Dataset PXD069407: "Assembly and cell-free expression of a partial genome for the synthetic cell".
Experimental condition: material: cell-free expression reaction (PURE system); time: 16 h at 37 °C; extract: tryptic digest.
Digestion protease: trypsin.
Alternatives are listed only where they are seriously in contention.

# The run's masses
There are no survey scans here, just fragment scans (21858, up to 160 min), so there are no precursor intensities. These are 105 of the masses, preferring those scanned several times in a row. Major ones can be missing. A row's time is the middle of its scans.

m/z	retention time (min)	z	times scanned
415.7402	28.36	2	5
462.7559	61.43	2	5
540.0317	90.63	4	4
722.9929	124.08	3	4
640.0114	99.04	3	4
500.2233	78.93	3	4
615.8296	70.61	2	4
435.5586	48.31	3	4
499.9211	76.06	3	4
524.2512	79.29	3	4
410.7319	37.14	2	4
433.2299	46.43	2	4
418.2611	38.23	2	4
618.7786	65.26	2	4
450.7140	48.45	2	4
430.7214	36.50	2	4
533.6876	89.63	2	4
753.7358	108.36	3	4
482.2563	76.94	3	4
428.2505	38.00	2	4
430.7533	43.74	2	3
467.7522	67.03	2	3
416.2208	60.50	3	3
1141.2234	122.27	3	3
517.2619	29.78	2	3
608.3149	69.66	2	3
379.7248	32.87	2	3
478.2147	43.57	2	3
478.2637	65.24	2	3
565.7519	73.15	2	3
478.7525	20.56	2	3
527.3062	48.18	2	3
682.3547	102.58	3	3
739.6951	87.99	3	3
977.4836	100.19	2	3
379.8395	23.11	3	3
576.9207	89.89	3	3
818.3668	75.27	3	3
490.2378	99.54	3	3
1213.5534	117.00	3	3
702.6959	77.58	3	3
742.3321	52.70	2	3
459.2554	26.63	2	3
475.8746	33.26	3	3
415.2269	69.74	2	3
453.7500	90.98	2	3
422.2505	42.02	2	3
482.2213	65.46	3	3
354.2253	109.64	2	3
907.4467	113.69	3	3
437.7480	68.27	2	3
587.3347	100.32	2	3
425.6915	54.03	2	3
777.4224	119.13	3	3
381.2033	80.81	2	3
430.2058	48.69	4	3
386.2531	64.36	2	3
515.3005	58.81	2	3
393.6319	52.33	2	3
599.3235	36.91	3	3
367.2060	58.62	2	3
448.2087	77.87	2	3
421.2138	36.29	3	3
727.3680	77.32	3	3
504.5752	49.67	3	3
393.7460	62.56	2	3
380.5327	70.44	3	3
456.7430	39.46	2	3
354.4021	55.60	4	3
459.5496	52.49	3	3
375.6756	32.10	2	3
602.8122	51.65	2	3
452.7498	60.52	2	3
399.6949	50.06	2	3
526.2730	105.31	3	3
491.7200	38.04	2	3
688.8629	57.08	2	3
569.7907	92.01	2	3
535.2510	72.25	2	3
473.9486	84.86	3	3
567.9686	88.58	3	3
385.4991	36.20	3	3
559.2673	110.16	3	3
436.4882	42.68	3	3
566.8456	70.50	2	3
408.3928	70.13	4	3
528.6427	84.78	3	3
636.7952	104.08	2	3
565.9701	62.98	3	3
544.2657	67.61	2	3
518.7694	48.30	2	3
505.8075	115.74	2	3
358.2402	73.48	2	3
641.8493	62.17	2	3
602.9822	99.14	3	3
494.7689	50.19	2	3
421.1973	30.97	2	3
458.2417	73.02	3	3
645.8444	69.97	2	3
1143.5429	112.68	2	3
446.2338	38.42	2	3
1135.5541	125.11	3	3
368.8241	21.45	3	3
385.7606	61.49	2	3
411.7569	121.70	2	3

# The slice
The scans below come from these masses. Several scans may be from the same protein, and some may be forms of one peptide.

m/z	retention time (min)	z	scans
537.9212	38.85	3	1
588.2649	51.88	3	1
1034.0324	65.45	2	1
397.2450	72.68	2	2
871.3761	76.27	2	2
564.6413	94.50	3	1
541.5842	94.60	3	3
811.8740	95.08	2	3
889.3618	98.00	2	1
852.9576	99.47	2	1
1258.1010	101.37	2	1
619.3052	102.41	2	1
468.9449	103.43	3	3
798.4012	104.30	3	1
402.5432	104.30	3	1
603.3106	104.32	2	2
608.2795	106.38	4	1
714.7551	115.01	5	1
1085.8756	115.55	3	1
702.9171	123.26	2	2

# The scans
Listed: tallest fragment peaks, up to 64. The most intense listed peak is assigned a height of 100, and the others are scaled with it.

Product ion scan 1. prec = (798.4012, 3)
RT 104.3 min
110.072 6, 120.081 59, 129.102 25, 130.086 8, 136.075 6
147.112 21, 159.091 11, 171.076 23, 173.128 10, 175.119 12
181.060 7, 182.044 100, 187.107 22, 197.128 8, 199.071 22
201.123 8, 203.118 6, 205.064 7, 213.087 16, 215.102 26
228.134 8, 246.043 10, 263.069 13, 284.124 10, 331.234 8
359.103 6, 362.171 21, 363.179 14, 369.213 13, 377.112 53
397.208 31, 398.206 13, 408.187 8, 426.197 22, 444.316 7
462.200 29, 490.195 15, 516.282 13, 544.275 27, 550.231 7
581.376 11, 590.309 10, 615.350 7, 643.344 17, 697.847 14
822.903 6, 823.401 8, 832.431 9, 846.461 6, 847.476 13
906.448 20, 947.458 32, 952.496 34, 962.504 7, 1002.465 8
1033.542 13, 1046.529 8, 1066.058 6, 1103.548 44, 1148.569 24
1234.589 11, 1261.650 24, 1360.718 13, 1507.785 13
Interpretation: DM(+15.99)GGLPDALFVIDADHEHIAIK
Confidence in the match: 99%
From: Small ribosomal subunit protein uS2 (rpsB, P0A7V2, Escherichia coli)
Peak annotations: 120.081 (imm. F), 377.112 (b4), 952.496 (y17++), 397.208 (internal LPDA), 462.200 (a5), 544.275 (internal PDALF), 129.102 (y1-H2O), 1261.650 (y11), 1148.569 (y10), 426.197 (b5-CH4SO), 199.071 (b2-CH4SO), 147.112 (y1), 643.344 (internal PDALFV), 490.195 (b5), 1507.785 (y13), 1360.718 (y12), 847.476 (y7), 1033.542 (y9), 263.069 (b2), 581.376 (y5), 284.124 (internal PDA), 130.086 (y1-NH3), 331.234 (y3), 228.134 (internal GGL), 444.316 (y4), 962.504 (y8), 110.072 (imm. H), 359.103 (b4-H2O), 1066.058 (y20++), 846.461 (y15++)
Probable second peptide in the scan: DVFMGVDELQVGMR, 2+, precursor 798.38. Ions: 175.119 (y1), 215.102 (b2), 362.171 (b3), 363.179 (y3), 550.231 (b5), 590.309 (y5), 832.431 (y7), 947.458 (y8), 1046.529 (y9), 1103.548 (y10), 1234.589 (y11)

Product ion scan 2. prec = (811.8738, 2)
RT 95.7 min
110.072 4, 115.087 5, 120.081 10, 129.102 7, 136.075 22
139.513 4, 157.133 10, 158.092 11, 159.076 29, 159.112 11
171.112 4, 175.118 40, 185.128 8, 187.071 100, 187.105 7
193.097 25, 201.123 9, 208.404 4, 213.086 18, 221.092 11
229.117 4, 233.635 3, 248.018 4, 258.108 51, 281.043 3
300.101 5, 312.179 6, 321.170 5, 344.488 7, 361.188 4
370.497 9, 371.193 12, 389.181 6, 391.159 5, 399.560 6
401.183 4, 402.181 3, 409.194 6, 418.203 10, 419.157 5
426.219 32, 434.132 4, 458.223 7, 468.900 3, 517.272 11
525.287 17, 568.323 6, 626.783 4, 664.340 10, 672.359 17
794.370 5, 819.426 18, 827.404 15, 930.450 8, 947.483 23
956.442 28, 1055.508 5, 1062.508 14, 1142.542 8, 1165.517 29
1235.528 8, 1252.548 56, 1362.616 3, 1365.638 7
Interpretation: DAALSCDQFFVNHR
Confidence in the match: 99%
From: Small ribosomal subunit protein uS2 (rpsB, P0A7V2, Escherichia coli)
Peak annotations: 187.071 (b2), 1252.548 (y10), 258.108 (b3), 175.118 (y1), 426.219 (y3), 1165.517 (y9), 159.076 (a2), 947.483 (y7), 819.426 (y6), 672.359 (y5), 525.287 (y4), 1062.508 (y8), 371.193 (b4), 158.092 (y1-NH3), 157.133 (internal AL-CO), 120.081 (imm. F), 201.123 (internal LS), 185.128 (internal AL), 1235.528 (y10-NH3), 930.450 (y7-NH3), 1365.638 (y11), 458.223 (b5), 312.179 (y2), 409.194 (y3-NH3), 391.159 (internal DQF), 419.157 (internal LSCD), 361.188 (internal FVN), 110.072 (imm. H), 434.132 (internal SCDQ), 626.783 (y10++)

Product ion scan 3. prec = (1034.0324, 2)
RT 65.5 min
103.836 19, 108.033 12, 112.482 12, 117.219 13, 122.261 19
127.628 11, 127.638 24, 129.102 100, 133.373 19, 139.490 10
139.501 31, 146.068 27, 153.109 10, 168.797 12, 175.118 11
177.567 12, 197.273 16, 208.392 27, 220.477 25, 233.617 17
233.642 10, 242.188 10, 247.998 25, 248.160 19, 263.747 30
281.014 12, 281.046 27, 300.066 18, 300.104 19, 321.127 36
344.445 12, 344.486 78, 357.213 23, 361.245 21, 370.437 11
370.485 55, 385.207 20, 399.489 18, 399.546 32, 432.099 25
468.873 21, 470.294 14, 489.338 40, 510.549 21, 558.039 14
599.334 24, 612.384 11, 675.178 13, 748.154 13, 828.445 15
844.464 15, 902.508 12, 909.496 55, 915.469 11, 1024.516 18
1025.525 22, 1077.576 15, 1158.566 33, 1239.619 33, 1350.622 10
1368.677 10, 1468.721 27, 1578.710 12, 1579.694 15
Interpretation: LKDLETQSQDGTFDKLTK
Confidence in the match: 99%
From: Small ribosomal subunit protein uS2 (rpsB, P0A7V2, Escherichia coli)
Peak annotations: 129.102 (y1-H2O), 909.496 (y8), 489.338 (y4), 1239.619 (y11), 1158.566 (b10), 1468.721 (y13), 599.334 (b5), 357.213 (b3), 1025.525 (precursor-NH3++), 361.245 (y3), 248.160 (y2), 1024.516 (y9), 828.445 (b7), 470.294 (b4), 1578.710 (b14), 915.469 (b8), 242.188 (b2)

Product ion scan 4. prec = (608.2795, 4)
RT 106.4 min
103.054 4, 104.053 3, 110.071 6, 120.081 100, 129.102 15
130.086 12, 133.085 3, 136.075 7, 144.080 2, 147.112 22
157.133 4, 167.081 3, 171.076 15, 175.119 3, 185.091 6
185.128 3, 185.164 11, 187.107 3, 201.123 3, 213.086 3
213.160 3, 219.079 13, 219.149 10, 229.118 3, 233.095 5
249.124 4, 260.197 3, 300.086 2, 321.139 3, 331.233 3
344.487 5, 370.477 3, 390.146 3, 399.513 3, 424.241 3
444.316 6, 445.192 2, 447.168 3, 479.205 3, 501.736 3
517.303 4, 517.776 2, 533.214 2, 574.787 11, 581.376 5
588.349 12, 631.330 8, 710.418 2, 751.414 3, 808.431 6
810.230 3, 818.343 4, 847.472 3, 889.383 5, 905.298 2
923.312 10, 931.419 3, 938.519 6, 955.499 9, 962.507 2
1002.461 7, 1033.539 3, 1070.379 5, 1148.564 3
Against scan 1, the neutral mass is about 36.91 Da heavier. Shared peaks include scan 1's y1, y3, y4, y5, y7, y8, y9 and y10.
Interpretation: DMGGLPDALFVIDADHEHIAIK + an iron(III) ion in place of three protons (+52.911 Da) (site open)
Confidence in the match: 90%
From: Small ribosomal subunit protein uS2 (rpsB, P0A7V2, Escherichia coli)
Peak annotations: 120.081 (imm. F), 147.112 (y1), 129.102 (y1-H2O), 219.079 (a2), 130.086 (y1-NH3), 185.164 (internal VI-CO), 574.787 (y10++), 923.312 (b9), 631.330 (y11++), 444.316 (y4), 110.071 (imm. H), 1070.379 (b10), 581.376 (y5), 157.133 (internal AL-CO), 810.230 (b8), 331.233 (y3), 847.472 (y7), 229.118 (internal ID), 260.197 (y2), 201.123 (internal ID-CO), 1148.564 (y10), 424.241 (y7++), 185.128 (internal AL), 213.160 (internal VI), 104.053 (imm. M), 1033.539 (y9), 710.418 (y6), 905.298 (b9-H2O), 962.507 (y8)

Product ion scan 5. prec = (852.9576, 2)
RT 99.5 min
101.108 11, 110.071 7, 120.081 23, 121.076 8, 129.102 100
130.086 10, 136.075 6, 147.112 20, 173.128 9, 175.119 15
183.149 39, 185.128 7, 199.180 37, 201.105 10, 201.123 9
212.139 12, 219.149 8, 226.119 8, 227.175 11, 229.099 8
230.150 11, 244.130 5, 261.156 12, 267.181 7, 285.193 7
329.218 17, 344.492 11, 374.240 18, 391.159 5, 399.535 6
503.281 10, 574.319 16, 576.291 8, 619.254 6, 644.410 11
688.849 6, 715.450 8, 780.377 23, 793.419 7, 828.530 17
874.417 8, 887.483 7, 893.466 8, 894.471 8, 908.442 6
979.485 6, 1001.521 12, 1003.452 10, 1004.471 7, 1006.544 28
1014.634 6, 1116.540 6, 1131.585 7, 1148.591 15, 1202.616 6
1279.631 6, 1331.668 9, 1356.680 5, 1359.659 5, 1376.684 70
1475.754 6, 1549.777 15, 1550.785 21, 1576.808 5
Interpretation: KTVPMFNEALAELNK
Confidence in the match: 99%
From: Small ribosomal subunit protein uS2 (rpsB, P0A7V2, Escherichia coli)
Peak annotations: 129.102 (y1-H2O), 1376.684 (y12), 120.081 (imm. F), 147.112 (y1), 374.240 (y3), 329.218 (b3), 574.319 (y5), 1148.591 (y10), 1001.521 (y9), 261.156 (y2), 212.139 (b2-H2O), 230.150 (b2), 101.108 (a1), 130.086 (y1-NH3), 503.281 (y4), 201.105 (internal PM-CO), 1331.668 (b12), 173.128 (internal TV-CO), 201.123 (internal TV), 229.099 (internal PM), 1131.585 (b10), 887.483 (y8), 185.128 (internal AL), 688.849 (y12++), 1279.631 (y11), 1475.754 (y13), 619.254 (internal PMFNE), 1202.616 (b11), 391.159 (internal FNE), 1359.659 (y12-NH3), 1576.808 (y14), 244.130 (y2-NH3)

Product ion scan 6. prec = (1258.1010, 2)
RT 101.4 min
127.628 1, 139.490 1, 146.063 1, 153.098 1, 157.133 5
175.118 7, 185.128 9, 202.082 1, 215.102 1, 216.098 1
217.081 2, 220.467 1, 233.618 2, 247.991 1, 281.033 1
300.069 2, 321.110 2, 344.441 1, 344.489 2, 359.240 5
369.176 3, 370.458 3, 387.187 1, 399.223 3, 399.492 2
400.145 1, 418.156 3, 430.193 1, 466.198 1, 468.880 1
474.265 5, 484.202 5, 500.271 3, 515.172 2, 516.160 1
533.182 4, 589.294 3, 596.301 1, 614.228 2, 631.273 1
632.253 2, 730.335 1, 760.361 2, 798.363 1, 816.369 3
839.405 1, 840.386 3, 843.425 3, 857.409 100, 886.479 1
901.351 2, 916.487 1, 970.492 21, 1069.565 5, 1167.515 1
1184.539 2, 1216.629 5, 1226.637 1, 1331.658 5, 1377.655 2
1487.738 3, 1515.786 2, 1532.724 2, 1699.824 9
Interpretation: AIVDTNSDPDGVDFVIPGNDDAIR
Confidence in the match: 99%
From: Small ribosomal subunit protein uS2 (rpsB, P0A7V2, Escherichia coli)
Peak annotations: 857.409 (y8), 970.492 (y9), 1699.824 (y16), 185.128 (b2), 175.118 (y1), 157.133 (a2), 484.202 (internal PDGVD), 474.265 (y4), 1216.629 (y11), 1331.658 (y12), 359.240 (y3), 1069.565 (y10), 418.156 (internal DTNS), 399.223 (b4), 816.369 (b8), 1487.738 (y14), 369.176 (internal PDGV), 500.271 (b5), 840.386 (y8-NH3), 589.294 (y5), 217.081 (internal DT), 1184.539 (b12), 760.361 (y7), 216.098 (internal TN), 798.363 (b8-H2O), 839.405 (y8-H2O), 1167.515 (b12-NH3), 202.082 (internal NS), 430.193 (internal VDTN), 631.273 (internal PDGVDF), 596.301 (b6-H2O), 215.102 (internal VD)

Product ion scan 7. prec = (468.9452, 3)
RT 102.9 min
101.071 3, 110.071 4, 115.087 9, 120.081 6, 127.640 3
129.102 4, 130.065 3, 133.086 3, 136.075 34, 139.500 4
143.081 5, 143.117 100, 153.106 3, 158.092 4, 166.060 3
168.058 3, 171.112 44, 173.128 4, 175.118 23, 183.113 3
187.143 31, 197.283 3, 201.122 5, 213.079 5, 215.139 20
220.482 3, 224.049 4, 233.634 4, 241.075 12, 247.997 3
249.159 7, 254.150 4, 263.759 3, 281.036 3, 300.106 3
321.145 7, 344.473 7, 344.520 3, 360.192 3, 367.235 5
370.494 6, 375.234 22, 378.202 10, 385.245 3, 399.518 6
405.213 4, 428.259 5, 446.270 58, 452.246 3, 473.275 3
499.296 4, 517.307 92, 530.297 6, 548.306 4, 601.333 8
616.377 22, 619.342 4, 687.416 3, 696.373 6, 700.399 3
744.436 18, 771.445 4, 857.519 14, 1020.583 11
Interpretation: AVTLYLGAVAATVR
Confidence in the match: 99%
From: Small ribosomal subunit protein uS2 (rpsB, P0A7V2, Escherichia coli)
Peak annotations: 143.117 (a2), 517.307 (y5), 446.270 (y4), 171.112 (b2), 136.075 (imm. Y), 187.143 (internal TL-CO), 175.118 (y1), 616.377 (y6), 375.234 (y3), 215.139 (internal TL), 744.436 (y8), 857.519 (y9), 1020.583 (y10), 378.202 (internal TLY), 115.087 (internal AA-CO), 530.297 (b5-H2O), 367.235 (b4-H2O), 201.122 (internal VT), 428.259 (y4-H2O), 143.081 (internal AA), 499.296 (y5-H2O), 254.150 (b3-H2O), 548.306 (b5), 405.213 (internal YLGA), 771.445 (b8-H2O), 173.128 (internal VT-CO), 158.092 (y1-NH3), 700.399 (b7-H2O), 687.416 (y7), 385.245 (b4), 360.192 (internal TLY-H2O), 183.113 (internal VT-H2O)

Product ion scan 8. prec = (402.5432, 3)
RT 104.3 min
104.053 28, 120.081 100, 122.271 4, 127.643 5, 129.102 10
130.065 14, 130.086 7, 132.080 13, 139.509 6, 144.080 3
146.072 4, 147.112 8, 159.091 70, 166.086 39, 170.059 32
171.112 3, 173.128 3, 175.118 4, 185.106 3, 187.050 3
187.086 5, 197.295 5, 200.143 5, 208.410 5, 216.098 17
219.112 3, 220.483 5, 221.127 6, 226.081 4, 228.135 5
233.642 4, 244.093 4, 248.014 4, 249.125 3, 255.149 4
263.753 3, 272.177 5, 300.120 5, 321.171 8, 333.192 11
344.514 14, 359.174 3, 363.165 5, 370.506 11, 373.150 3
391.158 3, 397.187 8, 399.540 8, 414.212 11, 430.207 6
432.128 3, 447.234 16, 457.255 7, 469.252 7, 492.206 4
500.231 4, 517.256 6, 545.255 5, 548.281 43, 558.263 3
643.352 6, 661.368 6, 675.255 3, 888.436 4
Interpretation: WLGGMLTNWK
Confidence in the match: 99%
From: Small ribosomal subunit protein uS2 (rpsB, P0A7V2, Escherichia coli)
Peak annotations: 159.091 (imm. W), 548.281 (y4), 104.053 (imm. M), 447.234 (y3), 333.192 (y2), 414.212 (b4), 129.102 (y1-H2O), 147.112 (y1), 130.086 (y1-NH3), 643.352 (y5-H2O), 661.368 (y5), 430.207 (y3-NH3), 517.256 (a5), 545.255 (b5), 228.135 (internal LGG), 272.177 (a2), 888.436 (y8-H2O), 359.174 (internal LGGM)

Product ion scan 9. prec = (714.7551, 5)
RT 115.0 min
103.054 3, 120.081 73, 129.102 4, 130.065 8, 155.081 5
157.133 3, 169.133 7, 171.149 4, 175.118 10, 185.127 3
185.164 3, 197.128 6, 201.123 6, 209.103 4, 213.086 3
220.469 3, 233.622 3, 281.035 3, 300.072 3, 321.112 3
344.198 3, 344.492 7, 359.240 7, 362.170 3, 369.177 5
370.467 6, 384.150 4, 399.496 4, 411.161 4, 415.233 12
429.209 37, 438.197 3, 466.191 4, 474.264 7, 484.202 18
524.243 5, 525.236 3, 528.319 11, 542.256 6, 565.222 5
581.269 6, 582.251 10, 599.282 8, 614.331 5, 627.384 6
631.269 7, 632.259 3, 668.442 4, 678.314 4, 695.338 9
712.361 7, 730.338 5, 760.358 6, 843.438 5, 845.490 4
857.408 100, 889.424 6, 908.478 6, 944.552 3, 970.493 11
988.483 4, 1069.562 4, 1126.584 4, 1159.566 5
Against scan 6, this peptide measures about 1054.55 Da heavier. Recurring here: scan 6's y1, y3, y4, y7, y8, y9 and y10.
Interpretation: EANNLGIPVFAIVDTNSDPDGVDFVIPGNDDAIR
Confidence in the match: 90%
From: Small ribosomal subunit protein uS2 (rpsB, P0A7V2, Escherichia coli)
Peak annotations: 857.408 (y8), 120.081 (imm. F), 429.209 (y8++), 484.202 (internal PDGVD), 415.233 (internal PVFA), 970.493 (y9), 528.319 (internal PVFAI), 582.251 (b6-NH3), 175.118 (y1), 695.338 (b7-NH3), 599.282 (b6), 712.361 (b7), 169.133 (internal PV-CO), 474.264 (y4), 359.240 (y3), 631.269 (internal PDGVDF), 197.128 (internal PV), 908.478 (b9), 581.269 (b6-H2O), 627.384 (internal PVFAIV), 760.358 (y7), 542.256 (b5), 524.243 (b5-H2O), 369.177 (internal PDGV), 155.081 (internal PG), 411.161 (b4-H2O), 384.150 (internal PGND), 1126.584 (b11), 1069.562 (y10), 362.170 (internal VDF), 213.086 (internal DP), 344.198 (internal PVF), 185.127 (internal AI), 157.133 (internal AI-CO)

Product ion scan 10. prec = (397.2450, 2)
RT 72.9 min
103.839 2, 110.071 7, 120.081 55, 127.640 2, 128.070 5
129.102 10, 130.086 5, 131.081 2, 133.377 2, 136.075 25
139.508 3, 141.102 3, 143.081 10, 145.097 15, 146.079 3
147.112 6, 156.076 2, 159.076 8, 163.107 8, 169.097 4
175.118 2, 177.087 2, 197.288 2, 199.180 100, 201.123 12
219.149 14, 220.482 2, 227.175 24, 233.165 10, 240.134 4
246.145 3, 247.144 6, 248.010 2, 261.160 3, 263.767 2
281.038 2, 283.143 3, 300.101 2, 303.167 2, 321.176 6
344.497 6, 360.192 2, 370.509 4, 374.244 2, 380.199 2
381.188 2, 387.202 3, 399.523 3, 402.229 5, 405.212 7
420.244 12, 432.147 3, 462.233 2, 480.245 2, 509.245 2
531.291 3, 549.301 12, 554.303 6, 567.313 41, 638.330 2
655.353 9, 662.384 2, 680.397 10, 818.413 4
Interpretation: ILYLGSK
Confidence in the match: 35%
Next best: LLYLGSK (35%)
I/L variants: identical fragment masses.
From: HTH-type transcriptional regulator IdnR (idnR, P39343, Escherichia coli) (or a close relative), if the peptide is right
Peak annotations under the best match: 199.180 (a2), 567.313 (y5), 136.075 (imm. Y), 227.175 (b2), 549.301 (y5-H2O), 129.102 (y1-H2O), 680.397 (y6), 147.112 (y1), 130.086 (y1-NH3), 662.384 (y6-H2O)
Probable second peptide in the scan: ILFYTGVNHK, 3+, precursor 397.89. Ions: 374.244 (b3), 554.303 (y5), 655.353 (y6), 818.413 (y7)

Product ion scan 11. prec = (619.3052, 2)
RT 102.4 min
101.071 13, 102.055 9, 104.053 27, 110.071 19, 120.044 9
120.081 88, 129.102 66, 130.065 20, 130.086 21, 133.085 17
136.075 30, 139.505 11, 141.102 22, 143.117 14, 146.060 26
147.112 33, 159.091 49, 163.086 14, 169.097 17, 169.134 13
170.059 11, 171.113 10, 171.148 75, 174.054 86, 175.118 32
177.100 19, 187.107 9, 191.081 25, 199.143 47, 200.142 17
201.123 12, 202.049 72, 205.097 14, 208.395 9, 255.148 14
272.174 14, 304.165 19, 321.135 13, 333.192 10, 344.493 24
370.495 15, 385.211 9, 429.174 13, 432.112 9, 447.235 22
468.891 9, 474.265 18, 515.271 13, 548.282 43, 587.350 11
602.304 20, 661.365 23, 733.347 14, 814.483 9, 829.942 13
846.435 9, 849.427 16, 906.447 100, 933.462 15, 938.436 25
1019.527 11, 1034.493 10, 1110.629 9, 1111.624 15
Against scan 8, this peptide measures about 31.99 Da heavier. Shared peaks include that scan's y1, y2, y3, y4 and y5.
Interpretation: W(+31.99)LGGMLTNWK
Confidence in the match: 90%
From: Small ribosomal subunit protein uS2 (rpsB, P0A7V2, Escherichia coli)
Peak annotations: 906.447 (y8), 129.102 (y1-H2O), 159.091 (imm. W), 548.282 (y4), 147.112 (y1), 104.053 (imm. M), 191.081 (a1), 661.365 (y5), 447.235 (y3), 130.086 (y1-NH3), 304.165 (a2), 849.427 (y7), 1019.527 (y9), 333.192 (y2)

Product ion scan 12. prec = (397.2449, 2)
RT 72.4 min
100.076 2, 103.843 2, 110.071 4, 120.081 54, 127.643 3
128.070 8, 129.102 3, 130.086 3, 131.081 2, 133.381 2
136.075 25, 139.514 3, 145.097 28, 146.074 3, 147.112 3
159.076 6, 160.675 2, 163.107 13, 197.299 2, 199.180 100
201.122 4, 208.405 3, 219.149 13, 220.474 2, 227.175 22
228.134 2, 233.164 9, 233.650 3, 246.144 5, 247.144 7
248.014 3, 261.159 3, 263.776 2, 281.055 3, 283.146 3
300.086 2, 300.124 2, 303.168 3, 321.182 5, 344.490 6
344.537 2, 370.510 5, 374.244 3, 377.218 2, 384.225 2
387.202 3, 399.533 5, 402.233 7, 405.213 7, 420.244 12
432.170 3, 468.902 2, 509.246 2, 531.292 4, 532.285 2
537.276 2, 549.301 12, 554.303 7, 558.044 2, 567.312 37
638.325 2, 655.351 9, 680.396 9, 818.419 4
Interpretation: ILYLGSK
Confidence in the match: 35%
Next best: LLYLGSK (35%)
I/L variants: identical fragment masses.
From: HTH-type transcriptional regulator IdnR (idnR, P39343, Escherichia coli) (or a close relative), if the peptide is right
Peak annotations under the best match: 199.180 (a2), 567.312 (y5), 136.075 (imm. Y), 227.175 (b2), 549.301 (y5-H2O), 680.396 (y6), 129.102 (y1-H2O), 147.112 (y1), 130.086 (y1-NH3)
Probable second peptide in the scan: ILFYTGVNHK, 3+, precursor 397.89. Ions: 374.244 (b3), 554.303 (y5), 655.351 (y6), 818.419 (y7)

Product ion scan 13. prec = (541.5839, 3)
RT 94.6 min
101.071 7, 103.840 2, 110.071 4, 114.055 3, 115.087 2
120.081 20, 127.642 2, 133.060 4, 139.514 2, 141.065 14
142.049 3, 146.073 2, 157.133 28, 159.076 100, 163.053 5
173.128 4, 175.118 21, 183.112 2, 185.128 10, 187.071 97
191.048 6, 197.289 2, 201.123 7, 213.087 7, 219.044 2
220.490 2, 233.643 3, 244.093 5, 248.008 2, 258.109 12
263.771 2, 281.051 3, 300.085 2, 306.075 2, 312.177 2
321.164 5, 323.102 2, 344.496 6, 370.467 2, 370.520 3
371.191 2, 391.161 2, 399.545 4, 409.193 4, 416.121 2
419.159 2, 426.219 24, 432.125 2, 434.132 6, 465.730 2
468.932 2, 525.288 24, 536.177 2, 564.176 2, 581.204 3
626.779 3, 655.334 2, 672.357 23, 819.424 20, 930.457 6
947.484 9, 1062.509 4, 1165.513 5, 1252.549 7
Same neutral mass as scan 2, at another charge. The peaks in common include scan 2's y4, y5, y6, y7, y8, y9, y10 and y10++.
Interpretation: DAALSCDQFFVNHR
Confidence in the match: 99%
From: Small ribosomal subunit protein uS2 (rpsB, P0A7V2, Escherichia coli)
Peak annotations: 159.076 (a2), 187.071 (b2), 157.133 (internal AL-CO), 426.219 (y3), 525.288 (y4), 672.357 (y5), 175.118 (y1), 819.424 (y6), 120.081 (imm. F), 258.109 (b3), 185.128 (internal AL), 947.484 (y7), 201.123 (internal LS), 1252.549 (y10), 101.071 (imm. Q), 434.132 (internal SCDQ), 191.048 (internal SC), 930.457 (y7-NH3), 244.093 (internal DQ), 163.053 (internal SC-CO), 1165.513 (y9), 110.071 (imm. H), 1062.509 (y8), 409.193 (y3-NH3), 173.128 (internal LS-CO), 626.779 (y10++), 312.177 (y2), 183.112 (internal LS-H2O), 655.334 (y5-NH3), 419.159 (internal LSCD), 219.044 (internal CD), 465.730 (y7-NH3++), 306.075 (internal SCD), 391.161 (internal DQF), 371.191 (b4)

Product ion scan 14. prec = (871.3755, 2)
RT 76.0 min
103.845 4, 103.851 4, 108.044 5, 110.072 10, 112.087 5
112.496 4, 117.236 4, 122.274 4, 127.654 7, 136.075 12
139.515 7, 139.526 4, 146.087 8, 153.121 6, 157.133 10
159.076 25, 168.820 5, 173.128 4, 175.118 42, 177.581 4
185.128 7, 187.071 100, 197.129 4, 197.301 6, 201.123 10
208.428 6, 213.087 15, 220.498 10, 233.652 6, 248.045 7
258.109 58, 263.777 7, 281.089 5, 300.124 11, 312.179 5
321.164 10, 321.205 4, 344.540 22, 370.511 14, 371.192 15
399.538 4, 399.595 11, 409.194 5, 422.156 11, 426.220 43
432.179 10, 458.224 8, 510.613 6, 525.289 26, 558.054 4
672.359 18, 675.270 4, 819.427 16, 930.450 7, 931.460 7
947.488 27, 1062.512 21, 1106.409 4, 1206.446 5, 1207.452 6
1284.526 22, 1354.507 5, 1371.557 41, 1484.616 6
Relative to scan 2, the neutral mass is about 119.00 Da heavier. The peaks in common include scan 2's y1, y2, y3, y4, y5, y6, y7 and y8. Moved by the same mass: scan 2's y9 to 1284.526, y10 to 1371.557.
Interpretation: DAALSC(+119.00)DQFFVNHR
Confidence in the match: 90%
From: Small ribosomal subunit protein uS2 (rpsB, P0A7V2, Escherichia coli)
Peak annotations: 187.071 (b2), 258.109 (b3), 426.220 (y3), 175.118 (y1), 1371.557 (y10), 947.488 (y7), 525.289 (y4), 159.076 (a2), 1284.526 (y9), 1062.512 (y8), 672.359 (y5), 819.427 (y6), 371.192 (b4), 157.133 (internal AL-CO), 201.123 (internal LS), 110.072 (imm. H), 458.224 (b5), 931.460 (y7-NH3 isotope), 930.450 (y7-NH3), 185.128 (internal AL), 312.179 (y2), 409.194 (y3-NH3), 112.087 (imm. R-NH3), 173.128 (internal LS-CO)

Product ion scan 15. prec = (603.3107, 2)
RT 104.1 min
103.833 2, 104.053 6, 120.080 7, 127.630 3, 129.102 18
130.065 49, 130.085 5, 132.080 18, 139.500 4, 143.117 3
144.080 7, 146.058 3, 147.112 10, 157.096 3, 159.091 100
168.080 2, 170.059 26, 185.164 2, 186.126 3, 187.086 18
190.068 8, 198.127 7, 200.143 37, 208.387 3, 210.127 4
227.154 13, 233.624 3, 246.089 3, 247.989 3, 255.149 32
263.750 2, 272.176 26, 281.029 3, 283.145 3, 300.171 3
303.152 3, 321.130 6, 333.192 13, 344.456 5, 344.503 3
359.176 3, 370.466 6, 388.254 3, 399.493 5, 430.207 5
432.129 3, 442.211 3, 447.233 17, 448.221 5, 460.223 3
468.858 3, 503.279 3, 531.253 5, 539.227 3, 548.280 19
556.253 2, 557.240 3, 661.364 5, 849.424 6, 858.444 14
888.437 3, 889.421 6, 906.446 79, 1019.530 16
The same neutral mass as scan 8, at another charge and at about the same time. The peaks in common include scan 8's y1, y2, y3, y4 and y5.
Interpretation: WLGGMLTNWK
Confidence in the match: 99%
From: Small ribosomal subunit protein uS2 (rpsB, P0A7V2, Escherichia coli)
Peak annotations: 159.091 (imm. W), 906.446 (y8), 272.176 (a2), 548.280 (y4), 129.102 (y1-H2O), 447.233 (y3), 1019.530 (y9), 333.192 (y2), 147.112 (y1), 104.053 (imm. M), 889.421 (y8-NH3), 849.424 (y7), 661.364 (y5), 130.085 (y1-NH3), 430.207 (y3-NH3), 531.253 (y4-NH3), 460.223 (internal MLTN), 359.176 (internal LGGM), 888.437 (y8-H2O), 300.171 (b2), 246.089 (internal GGM)

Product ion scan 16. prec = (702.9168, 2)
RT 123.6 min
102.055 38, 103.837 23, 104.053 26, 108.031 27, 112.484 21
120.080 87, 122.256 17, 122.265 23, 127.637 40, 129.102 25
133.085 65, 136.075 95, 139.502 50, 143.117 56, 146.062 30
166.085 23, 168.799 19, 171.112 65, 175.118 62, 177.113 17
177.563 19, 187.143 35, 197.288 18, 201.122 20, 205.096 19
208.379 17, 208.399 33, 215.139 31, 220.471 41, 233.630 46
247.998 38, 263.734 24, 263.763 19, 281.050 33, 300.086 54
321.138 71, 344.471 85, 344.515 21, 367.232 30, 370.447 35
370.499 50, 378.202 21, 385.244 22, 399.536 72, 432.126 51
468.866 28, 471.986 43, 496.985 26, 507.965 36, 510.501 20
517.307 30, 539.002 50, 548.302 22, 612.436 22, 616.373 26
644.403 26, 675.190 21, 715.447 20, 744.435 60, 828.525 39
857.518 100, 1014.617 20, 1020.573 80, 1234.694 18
The same neutral mass as scan 7, in a different charge state, but 21 min later. Recurring here: scan 7's b4, b5, y1, y5, y6, y8, y9 and y10.
Interpretation: AVTLYLGAVAATVR
Confidence in the match: 99%
From: Small ribosomal subunit protein uS2 (rpsB, P0A7V2, Escherichia coli)
Peak annotations: 857.518 (y9), 136.075 (imm. Y), 1020.573 (y10), 171.112 (b2), 175.118 (y1), 744.435 (y8), 143.117 (a2), 517.307 (y5), 367.232 (b4-H2O), 616.373 (y6), 385.244 (b4), 548.302 (b5), 378.202 (internal TLY), 1234.694 (y12)

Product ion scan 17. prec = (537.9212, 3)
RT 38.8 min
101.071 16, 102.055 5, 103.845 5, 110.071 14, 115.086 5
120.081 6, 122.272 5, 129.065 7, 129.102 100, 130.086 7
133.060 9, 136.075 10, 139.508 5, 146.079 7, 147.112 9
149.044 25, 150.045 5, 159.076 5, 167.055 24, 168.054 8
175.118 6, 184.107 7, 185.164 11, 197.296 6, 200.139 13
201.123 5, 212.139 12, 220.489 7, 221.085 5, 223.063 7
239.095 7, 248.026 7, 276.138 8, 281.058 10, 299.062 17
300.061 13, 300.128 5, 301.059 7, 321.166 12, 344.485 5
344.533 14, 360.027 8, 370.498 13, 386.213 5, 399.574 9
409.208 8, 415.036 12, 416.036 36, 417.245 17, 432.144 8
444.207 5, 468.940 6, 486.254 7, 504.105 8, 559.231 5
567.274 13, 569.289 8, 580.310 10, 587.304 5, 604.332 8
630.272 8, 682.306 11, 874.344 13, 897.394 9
Interpretation: KDLETQSQDGTFDK
Confidence in the match: 90%
From: Small ribosomal subunit protein uS2 (rpsB, P0A7V2, Escherichia coli)
Peak annotations: 129.102 (y1-H2O), 101.071 (imm. Q), 567.274 (y5), 682.306 (y6), 147.112 (y1), 897.394 (y8), 409.208 (y3), 569.289 (b5-H2O), 486.254 (b4), 130.086 (y1-NH3), 120.081 (imm. F), 587.304 (b5), 102.055 (imm. E)

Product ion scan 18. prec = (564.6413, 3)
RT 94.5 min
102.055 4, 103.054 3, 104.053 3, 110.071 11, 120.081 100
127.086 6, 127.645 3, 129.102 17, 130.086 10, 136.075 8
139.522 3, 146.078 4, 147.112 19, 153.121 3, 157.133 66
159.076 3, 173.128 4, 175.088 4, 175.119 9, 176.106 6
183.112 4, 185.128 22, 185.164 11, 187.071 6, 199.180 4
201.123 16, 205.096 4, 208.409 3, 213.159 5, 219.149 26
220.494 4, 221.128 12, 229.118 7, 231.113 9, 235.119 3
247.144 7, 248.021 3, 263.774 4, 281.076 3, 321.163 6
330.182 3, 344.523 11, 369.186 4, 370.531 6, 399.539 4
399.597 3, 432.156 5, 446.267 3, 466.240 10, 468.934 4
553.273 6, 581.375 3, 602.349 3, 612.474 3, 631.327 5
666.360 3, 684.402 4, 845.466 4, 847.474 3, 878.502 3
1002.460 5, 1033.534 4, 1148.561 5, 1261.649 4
Compared with scan 1, the neutral mass is about 701.28 Da lighter. Shared peaks include scan 1's y1, y5, y7, y9, y10 and y11.
Interpretation: ALFVIDADHEHIAIK
Confidence in the match: 99%
From: Small ribosomal subunit protein uS2 (rpsB, P0A7V2, Escherichia coli)
Peak annotations: 120.081 (imm. F), 157.133 (a2), 219.149 (internal FV-CO), 185.128 (b2), 147.112 (y1), 129.102 (y1-H2O), 201.123 (internal ID-CO), 185.164 (internal VI-CO), 110.071 (imm. H), 130.086 (y1-NH3), 229.118 (internal ID), 247.144 (internal FV), 187.071 (internal DA), 213.159 (internal VI), 1148.561 (y10), 631.327 (y11++), 102.055 (imm. E), 1261.649 (y11), 1033.534 (y9), 581.375 (y5), 159.076 (internal DA-CO), 847.474 (y7)

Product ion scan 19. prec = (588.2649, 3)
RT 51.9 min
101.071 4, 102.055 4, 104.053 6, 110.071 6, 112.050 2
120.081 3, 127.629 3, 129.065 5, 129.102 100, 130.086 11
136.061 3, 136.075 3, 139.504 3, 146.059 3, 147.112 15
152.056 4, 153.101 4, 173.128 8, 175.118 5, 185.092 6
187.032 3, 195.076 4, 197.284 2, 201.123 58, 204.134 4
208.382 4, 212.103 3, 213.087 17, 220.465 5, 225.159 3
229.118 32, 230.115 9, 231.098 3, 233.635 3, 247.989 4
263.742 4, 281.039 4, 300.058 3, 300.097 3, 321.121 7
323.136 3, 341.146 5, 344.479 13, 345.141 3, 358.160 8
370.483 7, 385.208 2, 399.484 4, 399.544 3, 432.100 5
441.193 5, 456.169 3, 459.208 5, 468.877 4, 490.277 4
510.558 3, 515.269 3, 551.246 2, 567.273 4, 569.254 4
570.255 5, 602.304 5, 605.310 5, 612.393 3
Interpretation: LKDLETQSQDGTFDK + a calcium ion in place of two protons (+37.947 Da) (site open)
Confidence in the match: 40%
From: Small ribosomal subunit protein uS2 (rpsB, P0A7V2, Escherichia coli), if the peptide is right
Peak annotations: 129.102 (y1-H2O), 147.112 (y1), 130.086 (y1-NH3), 101.071 (imm. Q), 567.273 (y5), 120.081 (imm. F), 225.159 (b2-NH3)

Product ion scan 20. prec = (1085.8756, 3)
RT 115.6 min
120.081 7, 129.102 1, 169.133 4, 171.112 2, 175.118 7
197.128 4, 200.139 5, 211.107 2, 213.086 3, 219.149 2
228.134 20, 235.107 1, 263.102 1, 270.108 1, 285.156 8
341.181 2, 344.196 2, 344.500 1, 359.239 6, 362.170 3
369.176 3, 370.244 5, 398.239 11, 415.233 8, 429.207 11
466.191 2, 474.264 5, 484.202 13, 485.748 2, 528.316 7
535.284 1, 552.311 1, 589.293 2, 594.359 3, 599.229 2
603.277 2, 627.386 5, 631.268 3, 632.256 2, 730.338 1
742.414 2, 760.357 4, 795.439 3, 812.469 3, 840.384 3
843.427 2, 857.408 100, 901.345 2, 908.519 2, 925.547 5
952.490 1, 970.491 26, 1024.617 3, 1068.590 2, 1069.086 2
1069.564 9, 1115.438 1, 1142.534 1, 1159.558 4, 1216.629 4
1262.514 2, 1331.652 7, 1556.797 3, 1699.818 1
Compared with scan 9, the neutral mass is about 314.13 Da lighter. Recurring here: scan 9's y1, y3, y4, y7, y8, y8++, y9 and y10. Moved by the same mass: that scan's b6 to 285.156 (b3 here), b11 to 812.469 (b8 here).
Interpretation: NLGIPVFAIVDTNSDPDGVDFVIPGNDDAIR
Confidence in the match: 99%
From: Small ribosomal subunit protein uS2 (rpsB, P0A7V2, Escherichia coli)
Peak annotations: 857.408 (y8), 970.491 (y9), 228.134 (b2), 484.202 (internal PDGVD), 398.239 (b4), 429.207 (y8++), 1069.564 (y10), 285.156 (b3), 415.233 (internal PVFA), 528.316 (internal PVFAI), 175.118 (y1), 1331.652 (y12), 120.081 (imm. F), 359.239 (y3), 200.139 (a2), 474.264 (y4), 925.547 (b9), 627.386 (internal PVFAIV), 370.244 (a4), 1216.629 (y11), 169.133 (internal PV-CO), 760.357 (y7), 197.128 (internal PV), 362.170 (internal VDF), 812.469 (b8), 594.359 (b6), 795.439 (b8-NH3), 1556.797 (b15), 1024.617 (b10), 213.086 (internal DP), 631.268 (internal PDGVDF), 369.176 (internal PDGV), 840.384 (y8-NH3), 211.107 (b2-NH3), 171.112 (internal LG), 908.519 (b9-NH3), 344.196 (internal PVF), 589.293 (y5), 485.748 (y9++), 263.102 (internal DF), 270.108 (internal PDG), 235.107 (internal DF-CO), 535.284 (y10++), 1699.818 (y16), 952.490 (y9-H2O)

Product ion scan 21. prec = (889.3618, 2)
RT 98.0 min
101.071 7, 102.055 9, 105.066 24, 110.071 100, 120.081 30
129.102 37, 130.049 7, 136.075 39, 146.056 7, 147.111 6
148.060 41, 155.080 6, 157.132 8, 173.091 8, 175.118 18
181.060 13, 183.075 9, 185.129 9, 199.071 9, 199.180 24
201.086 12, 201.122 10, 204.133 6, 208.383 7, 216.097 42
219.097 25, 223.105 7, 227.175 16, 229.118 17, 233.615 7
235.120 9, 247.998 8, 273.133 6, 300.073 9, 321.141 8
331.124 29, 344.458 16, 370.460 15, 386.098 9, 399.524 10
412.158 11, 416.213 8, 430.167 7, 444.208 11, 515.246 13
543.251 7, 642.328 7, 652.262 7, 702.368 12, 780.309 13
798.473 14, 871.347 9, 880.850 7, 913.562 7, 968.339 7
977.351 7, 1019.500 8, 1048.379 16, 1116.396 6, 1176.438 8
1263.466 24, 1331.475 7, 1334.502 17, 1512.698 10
Interpretation: SQDLASQAEESFVEAE + a potassium ion in place of a proton (+37.956 Da) (site open)
Confidence in the match: 90%
From: Small ribosomal subunit protein uS2 (rpsB, P0A7V2, Escherichia coli)
Peak annotations: 216.097 (b2), 148.060 (y1), 120.081 (imm. F), 331.124 (b3), 219.097 (y2), 1263.466 (y11), 1334.502 (y12), 1048.379 (y9), 515.246 (b5), 201.086 (y2-H2O), 444.208 (b4), 386.098 (y3), 102.055 (imm. E), 199.071 (b2-NH3), 416.213 (a4), 1176.438 (y10), 977.351 (y8), 880.850 (precursor-NH3++), 130.049 (y1-H2O), 101.071 (imm. Q)

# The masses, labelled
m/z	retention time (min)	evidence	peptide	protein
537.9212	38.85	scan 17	KDLETQSQDGTFDK	rpsB
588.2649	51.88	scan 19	LKDLETQSQDGTFDK, carrying a calcium ion in place of two protons (+37.947 Da) at an undetermined site (only a guess)	rpsB, if the peptide is right
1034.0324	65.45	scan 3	LKDLETQSQDGTFDKLTK	rpsB
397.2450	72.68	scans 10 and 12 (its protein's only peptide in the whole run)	ILYLGSK (only a guess)	idnR (or a close relative), if the peptide is right (rests on one peptide)
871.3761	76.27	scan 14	DAALSC(+119.00)DQFFVNHR	rpsB
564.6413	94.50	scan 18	ALFVIDADHEHIAIK	rpsB
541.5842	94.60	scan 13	DAALSCDQFFVNHR	rpsB
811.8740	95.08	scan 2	DAALSCDQFFVNHR	rpsB
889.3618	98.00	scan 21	SQDLASQAEESFVEAE plus a potassium ion in place of a proton (+37.956 Da), site not determined	rpsB
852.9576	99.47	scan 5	KTVPMFNEALAELNK	rpsB
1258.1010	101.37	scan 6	AIVDTNSDPDGVDFVIPGNDDAIR	rpsB
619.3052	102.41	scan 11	W(+31.99)LGGMLTNWK	rpsB
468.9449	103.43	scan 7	AVTLYLGAVAATVR	rpsB
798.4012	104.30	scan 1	DM(+15.99)GGLPDALFVIDADHEHIAIK	rpsB
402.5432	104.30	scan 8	WLGGMLTNWK	rpsB
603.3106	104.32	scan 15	WLGGMLTNWK	rpsB
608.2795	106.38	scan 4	DMGGLPDALFVIDADHEHIAIK, carrying an iron(III) ion in place of three protons (+52.911 Da) at an undetermined site	rpsB
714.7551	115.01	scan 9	EANNLGIPVFAIVDTNSDPDGVDFVIPGNDDAIR	rpsB
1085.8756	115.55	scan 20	NLGIPVFAIVDTNSDPDGVDFVIPGNDDAIR	rpsB
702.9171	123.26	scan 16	AVTLYLGAVAATVR	rpsB

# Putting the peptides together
- Scans 1, 2, 3, 4, 5, 6, 7, 8, 9, 11, 13, 14, 15, 16, 17, 18, 20 and 21: 12 peptides of Small ribosomal subunit protein uS2 (rpsB, P0A7V2, Escherichia coli). These scans cover residues 45-59, 82-105, 114-131, 153-222 and 226-241 of its 241 residues. Scan 19 may belong here too.